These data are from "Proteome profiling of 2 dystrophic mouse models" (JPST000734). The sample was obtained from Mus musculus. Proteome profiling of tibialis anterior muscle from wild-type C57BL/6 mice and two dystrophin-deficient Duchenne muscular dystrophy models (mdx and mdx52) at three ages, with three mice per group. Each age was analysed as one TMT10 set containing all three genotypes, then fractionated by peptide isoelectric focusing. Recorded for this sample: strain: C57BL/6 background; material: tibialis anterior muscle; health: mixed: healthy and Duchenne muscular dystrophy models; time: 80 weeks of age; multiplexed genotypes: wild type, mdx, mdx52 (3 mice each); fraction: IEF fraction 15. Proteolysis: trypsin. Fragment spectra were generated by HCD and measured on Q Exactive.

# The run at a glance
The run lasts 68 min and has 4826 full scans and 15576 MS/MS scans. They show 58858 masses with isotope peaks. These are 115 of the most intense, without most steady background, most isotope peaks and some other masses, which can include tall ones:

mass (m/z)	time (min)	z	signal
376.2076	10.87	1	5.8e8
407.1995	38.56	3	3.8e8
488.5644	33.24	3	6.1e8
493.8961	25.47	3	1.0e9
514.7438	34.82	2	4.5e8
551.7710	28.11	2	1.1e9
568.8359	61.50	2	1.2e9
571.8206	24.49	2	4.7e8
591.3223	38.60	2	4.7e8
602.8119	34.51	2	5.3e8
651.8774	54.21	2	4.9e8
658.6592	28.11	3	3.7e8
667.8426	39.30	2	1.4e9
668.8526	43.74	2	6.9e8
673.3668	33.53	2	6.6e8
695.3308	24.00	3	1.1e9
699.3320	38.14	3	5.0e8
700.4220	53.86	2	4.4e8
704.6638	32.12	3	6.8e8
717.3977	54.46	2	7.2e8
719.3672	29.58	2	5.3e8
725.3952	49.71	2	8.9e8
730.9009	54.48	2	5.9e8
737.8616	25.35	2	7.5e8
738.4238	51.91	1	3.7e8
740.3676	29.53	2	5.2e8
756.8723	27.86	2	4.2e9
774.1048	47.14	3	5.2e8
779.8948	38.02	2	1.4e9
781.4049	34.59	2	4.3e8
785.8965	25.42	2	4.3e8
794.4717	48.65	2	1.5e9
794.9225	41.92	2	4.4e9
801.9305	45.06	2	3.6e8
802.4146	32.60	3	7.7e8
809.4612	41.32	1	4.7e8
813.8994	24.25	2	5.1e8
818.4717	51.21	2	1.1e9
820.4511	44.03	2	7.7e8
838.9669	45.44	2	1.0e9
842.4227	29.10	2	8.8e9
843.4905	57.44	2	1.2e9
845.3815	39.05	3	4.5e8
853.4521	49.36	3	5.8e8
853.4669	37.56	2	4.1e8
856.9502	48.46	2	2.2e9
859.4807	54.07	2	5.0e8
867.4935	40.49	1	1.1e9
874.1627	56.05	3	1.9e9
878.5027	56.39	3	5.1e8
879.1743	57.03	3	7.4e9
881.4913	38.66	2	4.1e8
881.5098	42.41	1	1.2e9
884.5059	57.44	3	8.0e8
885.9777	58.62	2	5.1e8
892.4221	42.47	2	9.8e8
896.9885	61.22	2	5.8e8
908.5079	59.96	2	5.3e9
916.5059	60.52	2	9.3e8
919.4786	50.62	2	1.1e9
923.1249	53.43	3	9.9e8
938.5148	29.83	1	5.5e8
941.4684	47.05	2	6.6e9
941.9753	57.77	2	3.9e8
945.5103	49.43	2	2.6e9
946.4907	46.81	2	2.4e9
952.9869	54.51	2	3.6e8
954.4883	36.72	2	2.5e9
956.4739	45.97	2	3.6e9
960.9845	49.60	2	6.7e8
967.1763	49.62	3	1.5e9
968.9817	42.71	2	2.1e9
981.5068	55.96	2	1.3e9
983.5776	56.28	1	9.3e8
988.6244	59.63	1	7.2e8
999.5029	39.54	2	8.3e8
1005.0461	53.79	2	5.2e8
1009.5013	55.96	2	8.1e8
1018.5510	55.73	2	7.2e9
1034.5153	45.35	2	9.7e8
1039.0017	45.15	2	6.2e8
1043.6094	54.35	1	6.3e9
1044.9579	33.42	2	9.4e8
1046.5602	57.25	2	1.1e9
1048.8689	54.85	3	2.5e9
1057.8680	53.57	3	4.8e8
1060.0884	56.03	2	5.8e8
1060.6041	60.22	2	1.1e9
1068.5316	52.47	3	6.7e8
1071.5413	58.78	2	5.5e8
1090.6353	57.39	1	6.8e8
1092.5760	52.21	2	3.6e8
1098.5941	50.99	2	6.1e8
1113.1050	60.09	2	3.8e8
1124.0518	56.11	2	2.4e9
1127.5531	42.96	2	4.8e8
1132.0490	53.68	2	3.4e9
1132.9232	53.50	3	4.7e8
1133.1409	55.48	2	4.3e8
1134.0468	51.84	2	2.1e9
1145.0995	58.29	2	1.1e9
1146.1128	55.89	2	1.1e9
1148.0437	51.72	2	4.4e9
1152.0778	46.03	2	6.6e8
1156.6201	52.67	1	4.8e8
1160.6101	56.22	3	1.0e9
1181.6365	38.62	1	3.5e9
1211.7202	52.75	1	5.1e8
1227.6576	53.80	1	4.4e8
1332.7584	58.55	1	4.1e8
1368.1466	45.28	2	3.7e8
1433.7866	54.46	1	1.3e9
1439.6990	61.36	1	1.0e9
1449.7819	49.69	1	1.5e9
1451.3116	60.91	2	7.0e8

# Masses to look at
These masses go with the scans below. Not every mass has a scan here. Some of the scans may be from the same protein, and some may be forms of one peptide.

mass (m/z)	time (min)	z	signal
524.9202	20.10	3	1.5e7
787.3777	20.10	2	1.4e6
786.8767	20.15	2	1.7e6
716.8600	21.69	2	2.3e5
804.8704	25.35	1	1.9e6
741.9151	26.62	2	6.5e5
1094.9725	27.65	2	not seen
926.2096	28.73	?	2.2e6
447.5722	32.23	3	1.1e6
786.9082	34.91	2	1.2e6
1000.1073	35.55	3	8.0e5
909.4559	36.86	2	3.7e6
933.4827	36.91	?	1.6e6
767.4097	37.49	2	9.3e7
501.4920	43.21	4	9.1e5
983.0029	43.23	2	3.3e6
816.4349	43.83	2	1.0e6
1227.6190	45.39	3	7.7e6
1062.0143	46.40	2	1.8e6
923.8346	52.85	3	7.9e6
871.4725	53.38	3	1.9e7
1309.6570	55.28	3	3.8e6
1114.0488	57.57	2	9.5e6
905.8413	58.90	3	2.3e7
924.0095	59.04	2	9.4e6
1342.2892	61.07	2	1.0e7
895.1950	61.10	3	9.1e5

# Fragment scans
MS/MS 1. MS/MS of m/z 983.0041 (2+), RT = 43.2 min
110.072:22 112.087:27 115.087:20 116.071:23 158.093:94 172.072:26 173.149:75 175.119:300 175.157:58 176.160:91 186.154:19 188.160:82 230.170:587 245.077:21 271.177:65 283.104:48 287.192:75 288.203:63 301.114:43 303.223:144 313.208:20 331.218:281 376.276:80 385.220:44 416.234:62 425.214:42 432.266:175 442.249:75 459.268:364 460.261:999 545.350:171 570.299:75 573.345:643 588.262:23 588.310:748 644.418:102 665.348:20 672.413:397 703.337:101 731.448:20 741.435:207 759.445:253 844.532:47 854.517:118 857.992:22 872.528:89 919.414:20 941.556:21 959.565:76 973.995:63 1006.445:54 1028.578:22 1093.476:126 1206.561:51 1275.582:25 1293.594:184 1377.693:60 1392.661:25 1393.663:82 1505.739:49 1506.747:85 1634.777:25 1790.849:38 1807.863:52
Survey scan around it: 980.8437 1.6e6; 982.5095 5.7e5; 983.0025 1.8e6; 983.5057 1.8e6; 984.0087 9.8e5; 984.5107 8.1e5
Top hit: [TMT6plex]-TELVSISSSEDEGNLR - 99%
Protein: Microtubule-actin cross-linking factor 1, isoforms 1/2/3/4 (Macf1, Q9QXZ0)
Annotation:
  175.119 y1+
  288.203 y2+
  459.268 y4+
  588.310 y5+
  703.337 y6+
  919.414 y8+
  1006.445 y9+
  1093.476 y10+
  1206.561 y11+
  1293.594 y12+
  1392.661 y13+
  1505.739 y14+
  1634.777 y15+
  331.218 b1+
  460.261 b2+
  573.345 b3+
  672.413 b4+
  759.445 b5+
  872.528 b6+
  959.565 b7+
  1377.693 b11+
  1506.747 b12+
  158.093 y1-NH3+
  271.177 y2-NH3+
  385.220 y3-NH3+
  570.299 y5-H2O+
  1275.582 y12-H2O+
  442.249 b2-H2O+
  741.435 b5-H2O+
  854.517 b6-H2O+
  941.556 b7-H2O+
  1028.578 b8-H2O+
  303.223 a1+
  432.266 a2+
  545.350 a3+
  644.418 a4+
  731.448 a5+
  844.532 a6+
  973.995 precursor-H2O++
  172.072 int GN
  245.077 int ED
  283.104 int EGN-H2O
  301.114 int EGN
  112.087 R-NH3 immonium
  230.170 tag ion

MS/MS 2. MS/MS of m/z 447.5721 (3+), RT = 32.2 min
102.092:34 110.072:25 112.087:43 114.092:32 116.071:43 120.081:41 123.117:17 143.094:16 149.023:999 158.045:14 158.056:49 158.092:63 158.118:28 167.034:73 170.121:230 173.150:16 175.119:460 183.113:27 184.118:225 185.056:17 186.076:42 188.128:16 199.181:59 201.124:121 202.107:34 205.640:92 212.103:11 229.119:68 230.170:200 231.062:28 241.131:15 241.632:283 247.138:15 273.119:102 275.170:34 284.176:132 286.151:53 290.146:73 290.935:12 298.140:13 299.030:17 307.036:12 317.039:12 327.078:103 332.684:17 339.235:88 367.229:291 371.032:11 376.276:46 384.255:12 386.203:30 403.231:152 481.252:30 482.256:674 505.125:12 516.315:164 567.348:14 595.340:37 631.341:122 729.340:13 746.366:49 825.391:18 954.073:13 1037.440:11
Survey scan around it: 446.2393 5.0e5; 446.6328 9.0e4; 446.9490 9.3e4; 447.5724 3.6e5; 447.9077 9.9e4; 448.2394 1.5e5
Top hit: [TMT6plex]-HDLN[Deamidated]DLIDR - 99%
Protein: Threonine synthase-like 2 (Thnsl2, Q80W22)
Annotation:
  175.119 y1+
  290.146 y2+
  403.231 y3+
  516.315 y4+
  631.341 y5+
  746.366 y6+
  367.229 b1+
  184.118 b1++
  482.256 b2+
  241.632 b2++
  595.340 b3+
  825.391 b5+
  158.092 y1-NH3+
  273.119 y2-NH3+
  386.203 y3-NH3+
  729.340 y6-NH3+
  339.235 a1+
  567.348 a3+
  201.124 int DL-CO
  229.119 int DL
  231.062 int N[Deamidated]D
  110.072 H immonium
  112.087 R-NH3 immonium
  230.170 tag ion

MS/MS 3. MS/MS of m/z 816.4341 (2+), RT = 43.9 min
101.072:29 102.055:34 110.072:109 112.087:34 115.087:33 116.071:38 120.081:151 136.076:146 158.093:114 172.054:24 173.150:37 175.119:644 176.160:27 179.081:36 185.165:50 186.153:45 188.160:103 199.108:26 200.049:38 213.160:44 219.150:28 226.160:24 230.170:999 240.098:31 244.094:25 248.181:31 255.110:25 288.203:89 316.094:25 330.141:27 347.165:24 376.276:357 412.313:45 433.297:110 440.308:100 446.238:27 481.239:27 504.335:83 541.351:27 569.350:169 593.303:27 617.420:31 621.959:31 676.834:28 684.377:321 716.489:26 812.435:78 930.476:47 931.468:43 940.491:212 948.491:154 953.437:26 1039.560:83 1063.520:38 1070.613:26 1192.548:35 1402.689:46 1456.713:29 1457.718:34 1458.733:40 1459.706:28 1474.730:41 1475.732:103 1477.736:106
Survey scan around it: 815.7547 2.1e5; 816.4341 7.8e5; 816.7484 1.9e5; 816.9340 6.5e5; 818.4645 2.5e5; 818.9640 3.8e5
Top hit: [TMT6plex]-PLEDQQVFVGDR - 99%
Protein: Myosin-binding protein C, fast-type (Mybpc2, Q5XKE0)
Annotation:
  175.119 y1+
  347.165 y3+
  446.238 y4+
  593.303 y5+
  948.491 y8+
  1063.520 y9+
  1192.548 y10+
  440.308 b2+
  569.350 b3+
  684.377 b4+
  812.435 b5+
  940.491 b6+
  1039.560 b7+
  158.093 y1-NH3+
  330.141 y3-NH3+
  930.476 y8-H2O+
  931.468 y8-NH3+
  412.313 a2+
  541.351 a3+
  244.094 int DQ
  101.072 Q immonium
  102.055 E immonium
  112.087 R-NH3 immonium
  120.081 F immonium
  230.170 tag ion

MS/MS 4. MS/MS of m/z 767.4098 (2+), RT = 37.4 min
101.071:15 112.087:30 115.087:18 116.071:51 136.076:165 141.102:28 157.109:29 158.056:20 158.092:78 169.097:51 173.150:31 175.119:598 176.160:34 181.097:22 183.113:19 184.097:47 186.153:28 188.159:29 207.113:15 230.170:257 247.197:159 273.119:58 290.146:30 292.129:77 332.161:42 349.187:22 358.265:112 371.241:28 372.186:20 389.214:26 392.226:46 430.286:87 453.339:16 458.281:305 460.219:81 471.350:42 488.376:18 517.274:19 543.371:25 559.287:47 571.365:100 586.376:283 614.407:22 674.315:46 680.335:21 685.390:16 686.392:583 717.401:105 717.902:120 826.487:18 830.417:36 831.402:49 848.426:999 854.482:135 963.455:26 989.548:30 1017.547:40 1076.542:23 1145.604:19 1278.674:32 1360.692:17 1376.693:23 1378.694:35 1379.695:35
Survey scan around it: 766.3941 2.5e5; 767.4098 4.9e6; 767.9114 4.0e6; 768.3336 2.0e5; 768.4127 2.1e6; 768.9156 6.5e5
Top hit: [TMT6plex]-K[Succinyl]LDPAYQVDR - 90%
Protein: Myosin-binding protein C, fast-type (Mybpc2, Q5XKE0)
Annotation:
  175.119 y1+
  290.146 y2+
  389.214 y3+
  517.274 y4+
  680.335 y5+
  848.426 y7+
  963.455 y8+
  1076.542 y9+
  458.281 b1+
  571.365 b2+
  686.392 b3+
  854.482 b5+
  1017.547 b6+
  1145.604 b7+
  157.109 y1-H2O+
  158.092 y1-NH3+
  273.119 y2-NH3+
  372.186 y3-NH3+
  332.161 y5-NH3++
  830.417 y7-H2O+
  831.402 y7-NH3+
  430.286 a1+
  543.371 a2+
  826.487 a5+
  989.548 a6+
  141.102 int PA-CO
  169.097 int PA
  292.129 int YQ
  460.219 int PAYQ
  559.287 int PAYQV
  674.315 int PAYQVD
  101.071 Q immonium
  112.087 R-NH3 immonium
  136.076 Y immonium
  230.170 tag ion

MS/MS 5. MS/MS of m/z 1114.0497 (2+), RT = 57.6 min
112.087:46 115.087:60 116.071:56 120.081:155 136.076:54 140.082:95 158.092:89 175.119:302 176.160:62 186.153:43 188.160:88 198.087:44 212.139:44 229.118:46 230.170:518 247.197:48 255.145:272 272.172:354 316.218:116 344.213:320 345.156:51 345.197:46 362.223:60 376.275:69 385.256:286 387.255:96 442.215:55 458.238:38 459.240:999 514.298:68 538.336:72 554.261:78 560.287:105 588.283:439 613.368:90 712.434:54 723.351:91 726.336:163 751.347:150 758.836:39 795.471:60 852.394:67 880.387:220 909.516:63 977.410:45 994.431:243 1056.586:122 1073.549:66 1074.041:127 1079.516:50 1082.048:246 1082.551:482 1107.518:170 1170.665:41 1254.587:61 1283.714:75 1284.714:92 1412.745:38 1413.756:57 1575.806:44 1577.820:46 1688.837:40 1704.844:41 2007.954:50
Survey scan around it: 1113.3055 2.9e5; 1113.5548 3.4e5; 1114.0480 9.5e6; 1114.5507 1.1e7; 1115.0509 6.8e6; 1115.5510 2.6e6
Top hit: [TMT6plex]-NDEYENLFNM[Oxidation]VVEIPR - 99%
Protein: Inorganic pyrophosphatase 2, mitochondrial (Ppa2, Q91VM9)
Annotation:
  175.119 y1+
  272.172 y2+
  385.256 y3+
  514.298 y4+
  613.368 y5+
  712.434 y6+
  344.213 b1+
  459.240 b2+
  588.283 b3+
  751.347 b4+
  880.387 b5+
  994.431 b6+
  1107.518 b7+
  1254.587 b8+
  158.092 y1-NH3+
  255.145 y2-NH3+
  795.471 y7-CH4SO+
  909.516 y8-CH4SO+
  1056.586 y9-CH4SO+
  1283.714 y11-CH4SO+
  1412.745 y12-CH4SO+
  1575.806 y13-CH4SO+
  442.215 b2-NH3+
  977.410 b6-NH3+
  316.218 a1+
  560.287 a3+
  723.351 a4+
  852.394 a5+
  1079.516 a7+
  1082.048 precursor-CH4SO++
  229.118 int VE
  112.087 R-NH3 immonium
  120.081 F immonium
  136.076 Y immonium
  230.170 tag ion
  1082.551 precursor-CH4SO++ iso1
  1284.714 y11-CH4SO+ iso1
  1413.756 y12-CH4SO+ iso1

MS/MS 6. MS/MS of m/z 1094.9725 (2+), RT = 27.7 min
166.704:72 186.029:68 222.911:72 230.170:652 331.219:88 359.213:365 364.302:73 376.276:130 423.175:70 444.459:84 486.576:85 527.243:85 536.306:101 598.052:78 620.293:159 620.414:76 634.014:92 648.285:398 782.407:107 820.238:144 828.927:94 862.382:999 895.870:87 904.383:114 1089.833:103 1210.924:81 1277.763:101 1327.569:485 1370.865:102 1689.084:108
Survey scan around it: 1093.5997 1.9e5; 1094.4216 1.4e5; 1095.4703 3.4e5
Top hit: [TMT6plex]-EC[Carbamidomethyl]EVDPC[Carbamidomethyl]C[Carbamidomethyl]EGSTC[Carbamidomethyl]K[TMT6plex] - 90%
Protein: Disintegrin and metalloproteinase domain-containing protein 9 (Adam9, Q61072)
Annotation:
  376.276 y1+
  536.306 y2+
  1327.569 y9+
  359.213 b1+
  648.285 b3+
  862.382 b5+
  331.219 a1+
  620.293 a3+
  230.170 tag ion

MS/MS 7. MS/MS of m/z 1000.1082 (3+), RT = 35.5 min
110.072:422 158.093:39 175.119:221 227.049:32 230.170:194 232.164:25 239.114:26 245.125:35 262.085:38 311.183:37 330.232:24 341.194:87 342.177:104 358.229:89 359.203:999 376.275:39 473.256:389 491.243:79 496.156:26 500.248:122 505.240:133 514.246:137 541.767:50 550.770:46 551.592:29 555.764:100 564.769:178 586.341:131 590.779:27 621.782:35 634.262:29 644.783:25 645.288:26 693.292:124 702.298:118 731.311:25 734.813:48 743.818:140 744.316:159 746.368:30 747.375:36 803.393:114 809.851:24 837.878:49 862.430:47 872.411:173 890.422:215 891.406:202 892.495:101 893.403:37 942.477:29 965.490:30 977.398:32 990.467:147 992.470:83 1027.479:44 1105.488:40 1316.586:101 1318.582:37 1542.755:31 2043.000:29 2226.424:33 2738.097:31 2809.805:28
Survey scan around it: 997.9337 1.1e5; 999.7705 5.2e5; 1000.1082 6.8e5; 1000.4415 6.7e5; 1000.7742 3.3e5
Top hit: unidentified

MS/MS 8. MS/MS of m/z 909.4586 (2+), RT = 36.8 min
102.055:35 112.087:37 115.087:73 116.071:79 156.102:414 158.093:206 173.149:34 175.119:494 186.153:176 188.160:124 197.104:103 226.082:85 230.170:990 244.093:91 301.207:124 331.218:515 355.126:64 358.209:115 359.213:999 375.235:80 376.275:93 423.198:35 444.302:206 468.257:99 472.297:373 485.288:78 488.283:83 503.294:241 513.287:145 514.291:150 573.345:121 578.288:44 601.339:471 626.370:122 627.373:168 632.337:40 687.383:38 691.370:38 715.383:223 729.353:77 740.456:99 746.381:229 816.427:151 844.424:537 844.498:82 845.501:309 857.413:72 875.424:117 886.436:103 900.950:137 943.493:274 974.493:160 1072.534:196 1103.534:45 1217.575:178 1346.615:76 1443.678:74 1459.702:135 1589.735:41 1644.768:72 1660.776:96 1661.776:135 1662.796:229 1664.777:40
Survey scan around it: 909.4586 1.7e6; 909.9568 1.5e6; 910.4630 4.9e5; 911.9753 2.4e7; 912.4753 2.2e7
Top hit: unknown

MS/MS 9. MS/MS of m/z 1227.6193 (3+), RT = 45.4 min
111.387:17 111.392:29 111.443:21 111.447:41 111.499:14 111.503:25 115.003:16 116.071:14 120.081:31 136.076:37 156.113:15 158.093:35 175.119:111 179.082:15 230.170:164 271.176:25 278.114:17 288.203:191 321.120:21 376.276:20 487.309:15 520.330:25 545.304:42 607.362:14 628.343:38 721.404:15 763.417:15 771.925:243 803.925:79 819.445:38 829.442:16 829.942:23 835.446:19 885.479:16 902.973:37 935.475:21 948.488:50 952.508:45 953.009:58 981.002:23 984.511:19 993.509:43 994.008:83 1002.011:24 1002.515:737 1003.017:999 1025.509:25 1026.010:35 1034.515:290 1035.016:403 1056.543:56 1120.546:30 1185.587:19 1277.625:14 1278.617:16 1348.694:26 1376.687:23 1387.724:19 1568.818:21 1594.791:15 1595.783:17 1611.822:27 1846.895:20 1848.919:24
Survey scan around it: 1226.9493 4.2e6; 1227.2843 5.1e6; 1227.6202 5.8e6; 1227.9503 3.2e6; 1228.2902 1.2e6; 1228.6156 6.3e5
Top hit: [TMT6plex]-DTGTYEDFVEGLRVFDK[TMT6plex]EGNGTVM[Oxidation]GAELR selected as M+1 - 60%
Protein: Myosin light chain 3 (Myl3, P09542), if the peptide is right
Annotation:
  175.119 y1+
  288.203 y2+
  545.304 y5+
  1120.546 y11+
  803.925 y13++
  984.511 y16++
  158.093 y1-NH3+
  271.176 y2-NH3+
  628.343 y6-CH4SO+
  885.479 y9-CH4SO+
  1056.543 y11-CH4SO+
  1185.587 y12-CH4SO+
  771.925 y13-CH4SO++
  952.508 y16-CH4SO++
  120.081 F immonium
  136.076 Y immonium
  230.170 tag ion
  953.009 y16-CH4SO++ iso1

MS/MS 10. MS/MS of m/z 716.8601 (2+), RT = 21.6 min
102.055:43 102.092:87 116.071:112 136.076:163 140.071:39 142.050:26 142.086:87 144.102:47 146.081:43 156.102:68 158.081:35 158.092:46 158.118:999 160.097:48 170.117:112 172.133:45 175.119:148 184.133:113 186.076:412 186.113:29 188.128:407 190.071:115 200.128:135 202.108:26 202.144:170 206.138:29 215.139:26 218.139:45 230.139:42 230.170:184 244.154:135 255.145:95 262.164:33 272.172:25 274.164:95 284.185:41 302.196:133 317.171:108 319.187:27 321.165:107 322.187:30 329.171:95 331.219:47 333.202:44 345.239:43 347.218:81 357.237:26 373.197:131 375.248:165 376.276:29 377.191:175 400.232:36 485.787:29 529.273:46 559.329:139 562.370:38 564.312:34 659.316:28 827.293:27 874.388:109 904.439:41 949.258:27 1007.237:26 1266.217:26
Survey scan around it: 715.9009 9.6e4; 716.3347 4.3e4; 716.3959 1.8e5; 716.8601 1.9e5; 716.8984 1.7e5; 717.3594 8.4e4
Top hit: [TMT6plex]-TLDSEEEQPR - 90%
Protein: HIRA-interacting protein 3 (Hirip3, Q8BLH7)
Annotation:
  175.119 y1+
  272.172 y2+
  400.232 y3+
  529.273 y4+
  874.388 y7+
  331.219 b1+
  559.329 b3+
  904.439 b6+
  158.092 y1-NH3+
  255.145 y2-NH3+
  102.055 E immonium
  230.170 tag ion

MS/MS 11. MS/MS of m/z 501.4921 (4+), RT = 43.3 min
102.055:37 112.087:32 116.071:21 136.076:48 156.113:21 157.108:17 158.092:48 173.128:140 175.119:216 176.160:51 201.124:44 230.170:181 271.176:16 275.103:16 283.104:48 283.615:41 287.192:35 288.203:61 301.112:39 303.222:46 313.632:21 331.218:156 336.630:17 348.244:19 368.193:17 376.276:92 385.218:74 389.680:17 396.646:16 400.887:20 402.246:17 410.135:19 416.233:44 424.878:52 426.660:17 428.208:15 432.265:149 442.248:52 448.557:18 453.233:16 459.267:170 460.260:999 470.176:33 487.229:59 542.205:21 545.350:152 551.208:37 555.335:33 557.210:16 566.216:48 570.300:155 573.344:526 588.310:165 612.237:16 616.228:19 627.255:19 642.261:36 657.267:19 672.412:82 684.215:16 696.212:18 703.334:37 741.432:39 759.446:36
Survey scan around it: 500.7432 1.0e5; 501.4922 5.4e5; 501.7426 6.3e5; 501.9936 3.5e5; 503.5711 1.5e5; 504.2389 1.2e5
Against scan 1, the neutral mass is about 37.95 Da heavier. Recurring here: that scan's b3+, b4+, b5+, y1+, y2+, y4+, y5+ and y6+.
Top hit: [TMT6plex]-TELVSISSSEDEGNLR, carrying a calcium ion in place of two protons (+37.947 Da) at an undetermined site - 90%
Protein: Microtubule-actin cross-linking factor 1, isoforms 1/2/3/4 (Macf1, Q9QXZ0)
Annotation:
  175.119 y1+
  288.203 y2+
  402.246 y3+
  459.267 y4+
  588.310 y5+
  703.334 y6+
  566.216 y10++
  331.218 b1+
  460.260 b2+
  573.344 b3+
  672.412 b4+
  759.446 b5+
  157.108 y1-H2O+
  158.092 y1-NH3+
  271.176 y2-NH3+
  385.218 y3-NH3+
  570.300 y5-H2O+
  426.660 y7-H2O++
  470.176 y8-H2O++
  557.210 y10-H2O++
  657.267 y12-H2O++
  442.248 b2-H2O+
  555.335 b3-H2O+
  741.432 b5-H2O+
  303.222 a1+
  432.265 a2+
  545.350 a3+
  173.128 int SI-CO
  201.124 int SI
  283.104 int EGN-H2O
  301.112 int EGN
  102.055 E immonium
  112.087 R-NH3 immonium
  230.170 tag ion

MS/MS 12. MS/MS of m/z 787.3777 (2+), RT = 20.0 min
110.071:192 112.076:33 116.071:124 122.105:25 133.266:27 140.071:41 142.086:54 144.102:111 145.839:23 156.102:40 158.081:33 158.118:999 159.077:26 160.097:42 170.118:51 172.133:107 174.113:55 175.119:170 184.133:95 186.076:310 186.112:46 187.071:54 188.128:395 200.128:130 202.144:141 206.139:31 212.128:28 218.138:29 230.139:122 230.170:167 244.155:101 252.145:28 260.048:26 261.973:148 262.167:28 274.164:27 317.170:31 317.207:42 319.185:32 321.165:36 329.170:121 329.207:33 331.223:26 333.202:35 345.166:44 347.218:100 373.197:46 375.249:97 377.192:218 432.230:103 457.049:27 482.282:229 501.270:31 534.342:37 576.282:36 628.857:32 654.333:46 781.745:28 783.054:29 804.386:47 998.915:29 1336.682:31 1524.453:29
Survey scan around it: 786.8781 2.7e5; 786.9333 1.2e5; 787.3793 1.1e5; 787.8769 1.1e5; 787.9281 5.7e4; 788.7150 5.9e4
Top hit: [TMT6plex]-SDGSLDDGDGIHR selected as M+1 - 75%
Protein: Serine incorporator 1 (Serinc1, Q9QZI8), if the peptide is right
Annotation:
  175.119 y1+
  482.282 y4+
  654.333 y6+
  317.207 b1+
  432.230 b2+
  576.282 b4+
  804.386 b6+
  110.071 H immonium
  230.170 tag ion

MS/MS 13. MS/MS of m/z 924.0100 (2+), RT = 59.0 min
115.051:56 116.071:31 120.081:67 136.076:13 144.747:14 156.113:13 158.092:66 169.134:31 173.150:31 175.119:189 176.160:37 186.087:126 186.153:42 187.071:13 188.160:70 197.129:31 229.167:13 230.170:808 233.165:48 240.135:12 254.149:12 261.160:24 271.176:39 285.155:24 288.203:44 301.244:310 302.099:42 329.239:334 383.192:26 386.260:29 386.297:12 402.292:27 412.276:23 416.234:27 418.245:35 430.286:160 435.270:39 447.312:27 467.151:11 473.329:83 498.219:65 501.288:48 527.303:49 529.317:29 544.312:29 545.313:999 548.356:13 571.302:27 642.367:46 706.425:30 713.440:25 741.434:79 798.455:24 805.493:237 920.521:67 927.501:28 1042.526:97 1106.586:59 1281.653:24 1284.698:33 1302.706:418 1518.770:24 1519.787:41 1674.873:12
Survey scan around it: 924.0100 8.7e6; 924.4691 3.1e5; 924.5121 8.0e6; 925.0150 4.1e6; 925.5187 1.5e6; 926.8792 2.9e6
Top hit: [TMT6plex]-VTN[Deamidated]PVGEDVASIFLR - 99%
Protein: Myosin-binding protein C, fast-type (Mybpc2, Q5XKE0)
Annotation:
  175.119 y1+
  288.203 y2+
  435.270 y3+
  548.356 y4+
  706.425 y6+
  805.493 y7+
  920.521 y8+
  1106.586 y10+
  1302.706 y12+
  1518.770 y14+
  329.239 b1+
  430.286 b2+
  545.313 b3+
  642.367 b4+
  741.434 b5+
  798.455 b6+
  927.501 b7+
  1042.526 b8+
  158.092 y1-NH3+
  271.176 y2-NH3+
  418.245 y3-NH3+
  1284.698 y12-H2O+
  412.276 b2-H2O+
  527.303 b3-H2O+
  1281.653 b11-H2O+
  301.244 a1+
  402.292 a2+
  713.440 a5+
  169.134 int PV-CO
  187.071 int GE
  197.129 int PV
  233.165 int IF-CO
  254.149 int PVG
  261.160 int IF
  302.099 int GED
  383.192 int PVGE
  498.219 int PVGED
  120.081 F immonium
  230.170 tag ion

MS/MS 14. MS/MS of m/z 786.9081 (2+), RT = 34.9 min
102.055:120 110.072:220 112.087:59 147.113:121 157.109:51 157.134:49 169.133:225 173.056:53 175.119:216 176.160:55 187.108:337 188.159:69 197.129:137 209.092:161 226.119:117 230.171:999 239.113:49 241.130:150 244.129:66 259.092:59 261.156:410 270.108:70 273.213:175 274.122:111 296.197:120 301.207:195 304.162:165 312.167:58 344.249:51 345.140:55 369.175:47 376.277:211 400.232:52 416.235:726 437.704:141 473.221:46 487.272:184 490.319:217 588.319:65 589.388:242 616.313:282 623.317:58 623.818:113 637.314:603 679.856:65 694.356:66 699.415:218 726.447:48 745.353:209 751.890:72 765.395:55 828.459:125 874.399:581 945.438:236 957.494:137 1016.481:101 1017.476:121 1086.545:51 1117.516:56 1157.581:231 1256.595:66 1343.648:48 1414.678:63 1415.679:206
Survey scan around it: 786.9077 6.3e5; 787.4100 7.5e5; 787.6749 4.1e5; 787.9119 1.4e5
Top hit: [TMT6plex]-ADAEEEAATRIPA - 99%
Protein: Cytoplasmic dynein 1 intermediate chain 2 (Dync1i2, O88487)
Annotation:
  187.108 y2+
  699.415 y7+
  828.459 y8+
  957.494 y9+
  1086.545 y10+
  1157.581 y11+
  301.207 b1+
  416.235 b2+
  487.272 b3+
  616.313 b4+
  745.353 b5+
  874.399 b6+
  945.438 b7+
  1016.481 b8+
  1117.516 b9+
  637.314 b10++
  1256.595 b10-NH3+
  273.213 a1+
  588.319 a4+
  226.119 int AAT-H2O
  244.129 int AAT
  259.092 int EE
  400.232 int AATR
  102.055 E immonium
  112.087 R-NH3 immonium
  230.171 tag ion
  1017.476 b8+ iso1

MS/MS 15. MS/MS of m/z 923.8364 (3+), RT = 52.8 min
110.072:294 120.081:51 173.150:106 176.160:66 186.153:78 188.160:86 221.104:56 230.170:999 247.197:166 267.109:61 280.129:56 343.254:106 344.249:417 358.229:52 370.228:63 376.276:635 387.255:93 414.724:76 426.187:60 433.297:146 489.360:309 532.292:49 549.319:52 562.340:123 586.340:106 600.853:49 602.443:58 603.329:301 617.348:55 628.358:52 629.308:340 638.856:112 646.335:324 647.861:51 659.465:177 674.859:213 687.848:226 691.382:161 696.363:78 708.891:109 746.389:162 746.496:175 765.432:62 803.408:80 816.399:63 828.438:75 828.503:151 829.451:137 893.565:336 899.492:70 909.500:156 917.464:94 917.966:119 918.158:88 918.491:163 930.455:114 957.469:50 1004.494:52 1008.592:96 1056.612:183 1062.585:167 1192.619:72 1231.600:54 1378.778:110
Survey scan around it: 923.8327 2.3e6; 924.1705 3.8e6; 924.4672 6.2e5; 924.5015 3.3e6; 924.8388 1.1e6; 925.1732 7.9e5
Top hit: [TMT6plex]-R[Deamidated]SGDGK[TMT6plex]SEDAGELDFSGLLK[TMT6plex] - 90%
Protein: Myosin-binding protein C, fast-type (Mybpc2, Q5XKE0)
Annotation:
  376.276 y1+
  489.360 y2+
  602.443 y3+
  659.465 y4+
  746.496 y5+
  893.565 y6+
  1008.592 y7+
  1378.778 y11+
  1062.585 y16++
  387.255 b1+
  646.335 b4+
  696.363 b9++
  617.348 y9-NH3++
  803.408 y13-NH3++
  629.308 b4-NH3+
  687.848 b9-NH3++
  816.399 b12-NH3++
  930.455 b14-NH3++
  918.158 precursor-NH3+++
  120.081 F immonium
  230.170 tag ion
  918.491 precursor-NH3+++ iso1

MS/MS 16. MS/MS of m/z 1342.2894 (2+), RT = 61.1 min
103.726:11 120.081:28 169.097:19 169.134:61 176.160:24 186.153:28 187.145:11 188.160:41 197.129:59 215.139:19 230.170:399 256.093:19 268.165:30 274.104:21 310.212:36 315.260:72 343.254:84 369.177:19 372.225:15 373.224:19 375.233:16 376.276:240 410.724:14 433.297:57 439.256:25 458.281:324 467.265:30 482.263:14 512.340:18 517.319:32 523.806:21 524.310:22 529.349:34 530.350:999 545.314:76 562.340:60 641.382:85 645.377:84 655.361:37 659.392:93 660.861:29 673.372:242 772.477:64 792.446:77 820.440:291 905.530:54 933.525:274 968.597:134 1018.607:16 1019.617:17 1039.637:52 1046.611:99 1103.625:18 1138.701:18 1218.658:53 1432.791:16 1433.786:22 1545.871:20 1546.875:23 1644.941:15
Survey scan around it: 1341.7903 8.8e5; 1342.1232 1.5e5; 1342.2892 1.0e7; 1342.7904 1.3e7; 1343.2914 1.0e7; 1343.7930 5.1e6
Top hit: [TMT6plex]-IDSQFLIGDTLLVAPVLEPGK[TMT6plex] - 99%
Protein: Myogenesis-regulating glycosidase (Myorg, Q69ZQ1)
Annotation:
  376.276 y1+
  433.297 y2+
  530.350 y3+
  659.392 y4+
  772.477 y5+
  968.597 y7+
  1039.637 y8+
  1138.701 y9+
  343.254 b1+
  458.281 b2+
  545.314 b3+
  673.372 b4+
  820.440 b5+
  933.525 b6+
  1046.611 b7+
  1103.625 b8+
  1218.658 b9+
  1432.791 b11+
  1545.871 b12+
  1644.941 b13+
  512.340 y3-H2O+
  641.382 y4-H2O+
  655.361 b4-H2O+
  315.260 a1+
  517.319 a3+
  645.377 a4+
  792.446 a5+
  905.530 a6+
  1018.607 a7+
  169.097 int AP
  169.134 int PV-CO
  187.145 int TL-CO
  197.129 int PV
  215.139 int TL
  256.093 int GDT-H2O
  268.165 int VAP
  274.104 int GDT
  310.212 int PVL
  439.256 int PVLE
  120.081 F immonium
  230.170 tag ion
  1019.617 a7+ iso1
  1433.786 b11+ iso1
  1546.875 b12+ iso1

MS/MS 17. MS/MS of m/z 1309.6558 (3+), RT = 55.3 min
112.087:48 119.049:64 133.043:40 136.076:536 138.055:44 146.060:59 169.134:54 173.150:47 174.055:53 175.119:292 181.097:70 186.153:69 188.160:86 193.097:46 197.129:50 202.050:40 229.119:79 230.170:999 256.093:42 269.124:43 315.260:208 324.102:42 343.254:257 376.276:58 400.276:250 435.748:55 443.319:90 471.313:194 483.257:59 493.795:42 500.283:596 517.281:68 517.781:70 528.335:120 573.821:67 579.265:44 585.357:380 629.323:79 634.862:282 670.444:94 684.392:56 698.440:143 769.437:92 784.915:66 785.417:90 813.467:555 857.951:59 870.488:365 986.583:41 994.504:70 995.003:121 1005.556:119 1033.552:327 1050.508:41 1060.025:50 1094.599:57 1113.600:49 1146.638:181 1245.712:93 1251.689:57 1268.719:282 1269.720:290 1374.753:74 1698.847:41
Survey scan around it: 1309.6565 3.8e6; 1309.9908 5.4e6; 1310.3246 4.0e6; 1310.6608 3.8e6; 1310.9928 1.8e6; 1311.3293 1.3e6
Top hit: [TMT6plex]-IGAGGIDGYLVEYC[Carbamidomethyl]LEGSEEW[Dioxidation]VPANK[TMT6plex]EPVER - 85%
Protein: Myosin-binding protein C, fast-type (Mybpc2, Q5XKE0)
Annotation:
  175.119 y1+
  500.283 y4+
  629.323 y5+
  986.583 y6+
  493.795 y6++
  1268.719 y9+
  634.862 y9++
  684.392 y10++
  857.951 y12++
  994.504 y15++
  343.254 b1+
  400.276 b2+
  471.313 b3+
  528.335 b4+
  585.357 b5+
  698.440 b6+
  813.467 b7+
  870.488 b8+
  1033.552 b9+
  1146.638 b10+
  1245.712 b11+
  1374.753 b12+
  483.257 y4-NH3+
  1251.689 y9-NH3+
  784.915 y11-NH3++
  1050.508 y16-NH3++
  315.260 a1+
  443.319 a3+
  670.444 a6+
  1005.556 a9+
  169.134 int VP-CO
  197.129 int VP
  229.119 int ID
  324.102 int YC[Carbamidomethyl]
  769.437 int PANK[TMT6plex]E
  112.087 R-NH3 immonium
  133.043 C(cam) immonium
  136.076 Y immonium
  230.170 tag ion
  785.417 y11-NH3++ iso1
  995.003 y15++ iso1
  1269.720 y9+ iso1

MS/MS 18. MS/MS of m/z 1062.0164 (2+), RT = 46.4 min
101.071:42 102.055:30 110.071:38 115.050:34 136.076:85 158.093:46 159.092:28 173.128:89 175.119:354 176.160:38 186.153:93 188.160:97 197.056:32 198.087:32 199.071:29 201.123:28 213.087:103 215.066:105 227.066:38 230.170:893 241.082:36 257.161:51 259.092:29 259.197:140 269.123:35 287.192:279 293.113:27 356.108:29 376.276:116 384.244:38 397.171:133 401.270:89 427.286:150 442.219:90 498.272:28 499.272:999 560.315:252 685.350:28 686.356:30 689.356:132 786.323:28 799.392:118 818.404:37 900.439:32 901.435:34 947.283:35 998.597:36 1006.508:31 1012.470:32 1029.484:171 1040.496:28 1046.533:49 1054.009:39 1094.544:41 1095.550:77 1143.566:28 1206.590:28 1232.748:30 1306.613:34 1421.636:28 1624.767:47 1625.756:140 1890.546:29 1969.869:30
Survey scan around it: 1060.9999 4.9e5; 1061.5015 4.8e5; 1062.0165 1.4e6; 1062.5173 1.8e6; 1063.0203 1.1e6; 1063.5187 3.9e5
Top hit: [TMT6plex]-GPDWNTELYEEGGATVR - 99%
Protein: Phosphorylase b kinase regulatory subunit alpha, skeletal muscle isoform (Phka1, P18826)
Annotation:
  175.119 y1+
  560.315 y6+
  689.356 y7+
  818.404 y8+
  1094.544 y10+
  1624.767 y14+
  287.192 b1+
  384.244 b2+
  499.272 b3+
  685.350 b4+
  799.392 b5+
  900.439 b6+
  1029.484 b7+
  158.093 y1-NH3+
  257.161 y2-NH3+
  259.197 a1+
  115.050 int GG
  173.128 int TV-CO
  201.123 int TV
  213.087 int PD
  241.082 int EE-H2O
  259.092 int EE
  293.113 int YE
  102.055 E immonium
  136.076 Y immonium
  159.092 W immonium
  230.170 tag ion
  901.435 b6+ iso1

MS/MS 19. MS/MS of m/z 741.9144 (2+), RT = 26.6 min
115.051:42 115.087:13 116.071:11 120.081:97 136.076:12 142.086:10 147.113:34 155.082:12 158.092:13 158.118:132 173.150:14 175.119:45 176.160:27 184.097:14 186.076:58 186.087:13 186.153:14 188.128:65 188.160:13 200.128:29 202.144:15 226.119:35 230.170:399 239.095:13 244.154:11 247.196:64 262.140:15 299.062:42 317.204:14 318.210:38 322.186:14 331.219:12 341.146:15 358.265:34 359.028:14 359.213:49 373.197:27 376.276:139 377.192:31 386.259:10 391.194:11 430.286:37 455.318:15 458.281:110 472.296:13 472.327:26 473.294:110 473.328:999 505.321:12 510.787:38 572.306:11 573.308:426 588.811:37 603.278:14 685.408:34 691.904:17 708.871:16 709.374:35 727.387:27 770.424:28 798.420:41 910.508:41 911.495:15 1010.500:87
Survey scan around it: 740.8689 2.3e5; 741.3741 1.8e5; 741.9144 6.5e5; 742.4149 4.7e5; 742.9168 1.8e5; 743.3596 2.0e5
Top hit: [TMT6plex]-K[Succinyl]DPGAPDPK[TMT6plex] - 90%
Protein: Myosin light chain kinase 2, skeletal/cardiac muscle (Mylk2, Q8VCR8)
Annotation:
  376.276 y1+
  473.328 y2+
  685.408 y4+
  458.281 b1+
  573.308 b2+
  727.387 b4+
  798.420 b5+
  1010.500 b7+
  358.265 y1-H2O+
  455.318 y2-H2O+
  709.374 b4-H2O+
  430.286 a1+
  770.424 a5+
  155.082 int PG
  226.119 int PGA
  341.146 int DPGA
  230.170 tag ion

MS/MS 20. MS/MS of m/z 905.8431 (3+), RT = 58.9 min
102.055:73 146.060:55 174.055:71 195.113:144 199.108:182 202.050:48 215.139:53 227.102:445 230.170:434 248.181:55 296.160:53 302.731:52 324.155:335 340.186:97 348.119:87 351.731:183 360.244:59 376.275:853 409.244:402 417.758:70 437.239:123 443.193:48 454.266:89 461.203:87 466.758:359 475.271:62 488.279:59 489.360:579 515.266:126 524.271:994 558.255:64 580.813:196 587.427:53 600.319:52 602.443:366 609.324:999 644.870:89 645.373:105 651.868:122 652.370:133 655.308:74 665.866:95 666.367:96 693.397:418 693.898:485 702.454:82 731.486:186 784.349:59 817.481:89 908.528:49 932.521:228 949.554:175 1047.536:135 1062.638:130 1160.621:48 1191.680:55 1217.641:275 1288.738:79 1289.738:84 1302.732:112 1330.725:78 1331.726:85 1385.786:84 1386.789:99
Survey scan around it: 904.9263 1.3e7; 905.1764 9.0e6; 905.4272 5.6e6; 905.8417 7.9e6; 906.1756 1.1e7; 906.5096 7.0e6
Top hit: [TMT6plex]-K[TMT6plex]DDDDLGIPPEIW[Dioxidation]ELLK[TMT6plex] - 90%
Protein: Myosin-binding protein C, fast-type (Mybpc2, Q5XKE0)
Annotation:
  376.275 y1+
  489.360 y2+
  602.443 y3+
  731.486 y4+
  949.554 y5+
  1062.638 y6+
  1191.680 y7+
  1288.738 y8+
  644.870 y8++
  1385.786 y9+
  693.397 y9++
  587.427 b1+
  702.454 b2+
  351.731 b2++
  817.481 b3+
  409.244 b3++
  466.758 b4++
  1047.536 b5+
  524.271 b5++
  1160.621 b6+
  580.813 b6++
  1217.641 b7+
  609.324 b7++
  1330.725 b8+
  665.866 b8++
  515.266 b5-H2O++
  600.319 b7-H2O++
  1302.732 a8+
  195.113 int PP
  199.108 int PE-CO
  227.102 int PE
  324.155 int PPE
  340.186 int PEI
  348.119 int W[Dioxidation]E
  437.239 int IPPE
  443.193 int EIW[Dioxidation]-H2O
  461.203 int EIW[Dioxidation]
  558.255 int PEIW[Dioxidation]
  655.308 int PPEIW[Dioxidation]
  784.349 int PPEIW[Dioxidation]E
  102.055 E immonium
  230.170 tag ion
  645.373 y8++ iso1
  666.367 b8++ iso1
  693.898 y9++ iso1
  1289.738 y8+ iso1
  1331.726 b8+ iso1
  1386.789 y9+ iso1

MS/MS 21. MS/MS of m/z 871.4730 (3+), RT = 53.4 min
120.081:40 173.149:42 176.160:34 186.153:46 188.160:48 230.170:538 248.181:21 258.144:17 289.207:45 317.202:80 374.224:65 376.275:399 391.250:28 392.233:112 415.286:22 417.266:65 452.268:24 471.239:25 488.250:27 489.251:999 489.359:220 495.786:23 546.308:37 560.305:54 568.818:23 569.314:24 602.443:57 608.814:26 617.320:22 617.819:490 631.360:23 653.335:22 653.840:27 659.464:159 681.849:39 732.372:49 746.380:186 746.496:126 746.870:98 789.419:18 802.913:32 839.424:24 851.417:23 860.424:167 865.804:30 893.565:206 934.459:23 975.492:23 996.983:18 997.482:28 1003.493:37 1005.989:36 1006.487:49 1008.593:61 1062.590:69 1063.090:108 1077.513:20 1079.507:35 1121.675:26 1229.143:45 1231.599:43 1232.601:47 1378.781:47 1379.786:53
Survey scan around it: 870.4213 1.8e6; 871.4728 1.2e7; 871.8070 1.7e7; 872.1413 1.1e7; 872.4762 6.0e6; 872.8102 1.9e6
Relative to scan 15, this peptide measures about 157.09 Da lighter. Recurring here: that scan's y2+, y3+, y4+, y5+, y6+, y7+, y11+ and y16++. Moved by the same mass, divided by the ion's charge: scan 15's b4+ to 489.251 (b3+ here), b9++ to 617.819 (b8++ here).
Top hit: [TMT6plex]-SGDGK[TMT6plex]SEDAGELDFSGLLK[TMT6plex] - 99%
Protein: Myosin-binding protein C, fast-type (Mybpc2, Q5XKE0)
Annotation:
  376.275 y1+
  489.359 y2+
  602.443 y3+
  659.464 y4+
  746.496 y5+
  893.565 y6+
  1008.593 y7+
  1121.675 y8+
  1378.781 y11+
  1062.590 y16++
  317.202 b1+
  374.224 b2+
  489.251 b3+
  452.268 b5++
  495.786 b6++
  560.305 b7++
  617.819 b8++
  653.335 b9++
  681.849 b10++
  802.913 b12++
  860.424 b13++
  1005.989 b16++
  471.239 b3-H2O+
  608.814 b8-H2O++
  851.417 b13-H2O++
  996.983 b16-H2O++
  289.207 a1+
  865.804 precursor-NH3+++
  258.144 int SGL
  415.286 int GK[TMT6plex]
  631.360 int GK[TMT6plex]SE
  120.081 F immonium
  230.170 tag ion
  653.840 b9++ iso1
  997.482 b16-H2O++ iso1
  1006.487 b16++ iso1
  1063.090 y16++ iso1
  1379.786 y11+ iso1

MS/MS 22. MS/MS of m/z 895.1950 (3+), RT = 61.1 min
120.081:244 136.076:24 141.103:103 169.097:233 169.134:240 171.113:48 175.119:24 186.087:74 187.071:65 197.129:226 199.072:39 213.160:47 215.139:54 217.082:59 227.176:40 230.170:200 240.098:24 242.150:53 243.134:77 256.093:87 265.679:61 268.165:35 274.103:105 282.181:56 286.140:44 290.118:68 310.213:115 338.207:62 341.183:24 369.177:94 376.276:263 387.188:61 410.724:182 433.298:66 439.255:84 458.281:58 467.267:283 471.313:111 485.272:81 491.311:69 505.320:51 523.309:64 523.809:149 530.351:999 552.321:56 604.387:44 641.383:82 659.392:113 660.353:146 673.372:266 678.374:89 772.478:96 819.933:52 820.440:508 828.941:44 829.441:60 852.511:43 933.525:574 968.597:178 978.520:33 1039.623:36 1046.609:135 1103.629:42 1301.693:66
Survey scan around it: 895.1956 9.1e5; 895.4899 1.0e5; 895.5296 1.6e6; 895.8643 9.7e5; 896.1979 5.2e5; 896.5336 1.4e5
The same neutral mass as scan 16, in a different charge state and at about the same time. Recurring here: scan 16's b7+, b8+, y1+, y2+, y3+, y4+, y5+ and y7+.
Top hit: [TMT6plex]-IDSQFLIGDTLLVAPVLEPGK[TMT6plex] - 99%
Protein: Myogenesis-regulating glycosidase (Myorg, Q69ZQ1)
Annotation:
  376.276 y1+
  433.298 y2+
  530.351 y3+
  265.679 y3++
  659.392 y4+
  772.478 y5+
  968.597 y7+
  458.281 b2+
  673.372 b4+
  820.440 b5+
  933.525 b6+
  1046.609 b7+
  1103.629 b8+
  641.383 y4-H2O+
  1301.693 b10-H2O+
  141.103 int AP-CO
  169.097 int AP
  169.134 int PV-CO
  171.113 int IG
  197.129 int PV
  199.072 int DT-H2O
  213.160 int LV
  215.139 int TL
  217.082 int DT
  227.176 int LI
  243.134 int LE
  256.093 int GDT-H2O
  268.165 int VAP
  274.103 int GDT
  286.140 int IGD
  310.213 int PVL
  387.188 int IGDT
  439.255 int PVLE
  120.081 F immonium
  230.170 tag ion

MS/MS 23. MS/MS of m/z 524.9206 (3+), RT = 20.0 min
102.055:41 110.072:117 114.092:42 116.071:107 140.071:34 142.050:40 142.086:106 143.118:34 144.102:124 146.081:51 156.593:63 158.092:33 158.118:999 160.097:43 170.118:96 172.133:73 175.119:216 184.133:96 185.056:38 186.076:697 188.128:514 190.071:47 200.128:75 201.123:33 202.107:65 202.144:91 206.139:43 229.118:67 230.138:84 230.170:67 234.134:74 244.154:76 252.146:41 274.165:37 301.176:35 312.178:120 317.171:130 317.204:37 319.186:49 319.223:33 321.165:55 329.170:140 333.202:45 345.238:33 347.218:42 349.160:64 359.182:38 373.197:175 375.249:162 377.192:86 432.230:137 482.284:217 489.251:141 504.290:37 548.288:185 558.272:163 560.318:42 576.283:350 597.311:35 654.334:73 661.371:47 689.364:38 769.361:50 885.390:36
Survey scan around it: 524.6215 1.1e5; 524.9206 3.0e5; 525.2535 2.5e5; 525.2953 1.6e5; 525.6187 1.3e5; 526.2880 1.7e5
Top hit: [TMT6plex]-SDGSLDDGDGIHR - 99%
Protein: Serine incorporator 1 (Serinc1, Q9QZI8)
Annotation:
  175.119 y1+
  312.178 y2+
  156.593 y2++
  482.284 y4+
  597.311 y5+
  654.334 y6+
  769.361 y7+
  317.204 b1+
  432.230 b2+
  489.251 b3+
  576.283 b4+
  689.364 b5+
  158.092 y1-NH3+
  558.272 b4-H2O+
  548.288 a4+
  661.371 a5+
  110.072 H immonium
  230.170 tag ion

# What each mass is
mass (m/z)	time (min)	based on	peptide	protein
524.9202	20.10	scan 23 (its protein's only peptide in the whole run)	[TMT6plex]-SDGSLDDGDGIHR	Serinc1 (rests on one peptide)
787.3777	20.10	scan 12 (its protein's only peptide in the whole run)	[TMT6plex]-SDGSLDDGDGIHR selected as M+1 (uncertain)	Serinc1, if the peptide is right (rests on one peptide)
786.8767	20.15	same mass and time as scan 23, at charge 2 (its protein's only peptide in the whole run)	[TMT6plex]-SDGSLDDGDGIHR	Serinc1 (rests on one peptide)
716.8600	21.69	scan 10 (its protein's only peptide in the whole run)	[TMT6plex]-TLDSEEEQPR	Hirip3 (rests on one peptide)
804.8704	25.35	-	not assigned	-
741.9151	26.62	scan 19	[TMT6plex]-K[Succinyl]DPGAPDPK[TMT6plex]	Mylk2
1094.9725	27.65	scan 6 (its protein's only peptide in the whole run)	[TMT6plex]-EC[Carbamidomethyl]EVDPC[Carbamidomethyl]C[Carbamidomethyl]EGSTC[Carbamidomethyl]K[TMT6plex]	Adam9 (rests on one peptide)
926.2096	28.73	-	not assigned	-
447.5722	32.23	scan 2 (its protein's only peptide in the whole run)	[TMT6plex]-HDLN[Deamidated]DLIDR	Thnsl2 (rests on one peptide)
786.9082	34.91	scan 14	[TMT6plex]-ADAEEEAATRIPA	Dync1i2
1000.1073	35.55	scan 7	not assigned	-
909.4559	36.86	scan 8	not assigned	-
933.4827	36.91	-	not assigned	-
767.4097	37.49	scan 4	[TMT6plex]-K[Succinyl]LDPAYQVDR	Mybpc2
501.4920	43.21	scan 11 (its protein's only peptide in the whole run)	[TMT6plex]-TELVSISSSEDEGNLR and a calcium ion in place of two protons (+37.947 Da), position not fixed by the fragments	Macf1 (rests on one peptide)
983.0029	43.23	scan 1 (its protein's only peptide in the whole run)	[TMT6plex]-TELVSISSSEDEGNLR	Macf1 (rests on one peptide)
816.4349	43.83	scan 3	[TMT6plex]-PLEDQQVFVGDR	Mybpc2
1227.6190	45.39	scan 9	[TMT6plex]-DTGTYEDFVEGLRVFDK[TMT6plex]EGNGTVM[Oxidation]GAELR selected as M+1 (uncertain)	Myl3, if the peptide is right
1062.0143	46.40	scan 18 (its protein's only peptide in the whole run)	[TMT6plex]-GPDWNTELYEEGGATVR	Phka1 (rests on one peptide)
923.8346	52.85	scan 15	[TMT6plex]-R[Deamidated]SGDGK[TMT6plex]SEDAGELDFSGLLK[TMT6plex]	Mybpc2
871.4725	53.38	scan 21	[TMT6plex]-SGDGK[TMT6plex]SEDAGELDFSGLLK[TMT6plex]	Mybpc2
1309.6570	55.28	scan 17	[TMT6plex]-IGAGGIDGYLVEYC[Carbamidomethyl]LEGSEEW[Dioxidation]VPANK[TMT6plex]EPVER	Mybpc2
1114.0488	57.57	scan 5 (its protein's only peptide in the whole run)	[TMT6plex]-NDEYENLFNM[Oxidation]VVEIPR	Ppa2 (rests on one peptide)
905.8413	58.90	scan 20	[TMT6plex]-K[TMT6plex]DDDDLGIPPEIW[Dioxidation]ELLK[TMT6plex]	Mybpc2
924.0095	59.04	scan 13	[TMT6plex]-VTN[Deamidated]PVGEDVASIFLR	Mybpc2
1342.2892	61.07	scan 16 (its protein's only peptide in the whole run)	[TMT6plex]-IDSQFLIGDTLLVAPVLEPGK[TMT6plex]	Myorg (rests on one peptide)
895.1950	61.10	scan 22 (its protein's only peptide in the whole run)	[TMT6plex]-IDSQFLIGDTLLVAPVLEPGK[TMT6plex]	Myorg (rests on one peptide)

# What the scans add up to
- Scans 3, 4, 13, 15, 17, 20 and 21: 7 peptides of Myosin-binding protein C, fast-type (Mybpc2, Q5XKE0). These scans cover residues 166-185, 198-214, 256-265, 346-357, 615-629 and 758-788 of its 1136 residues.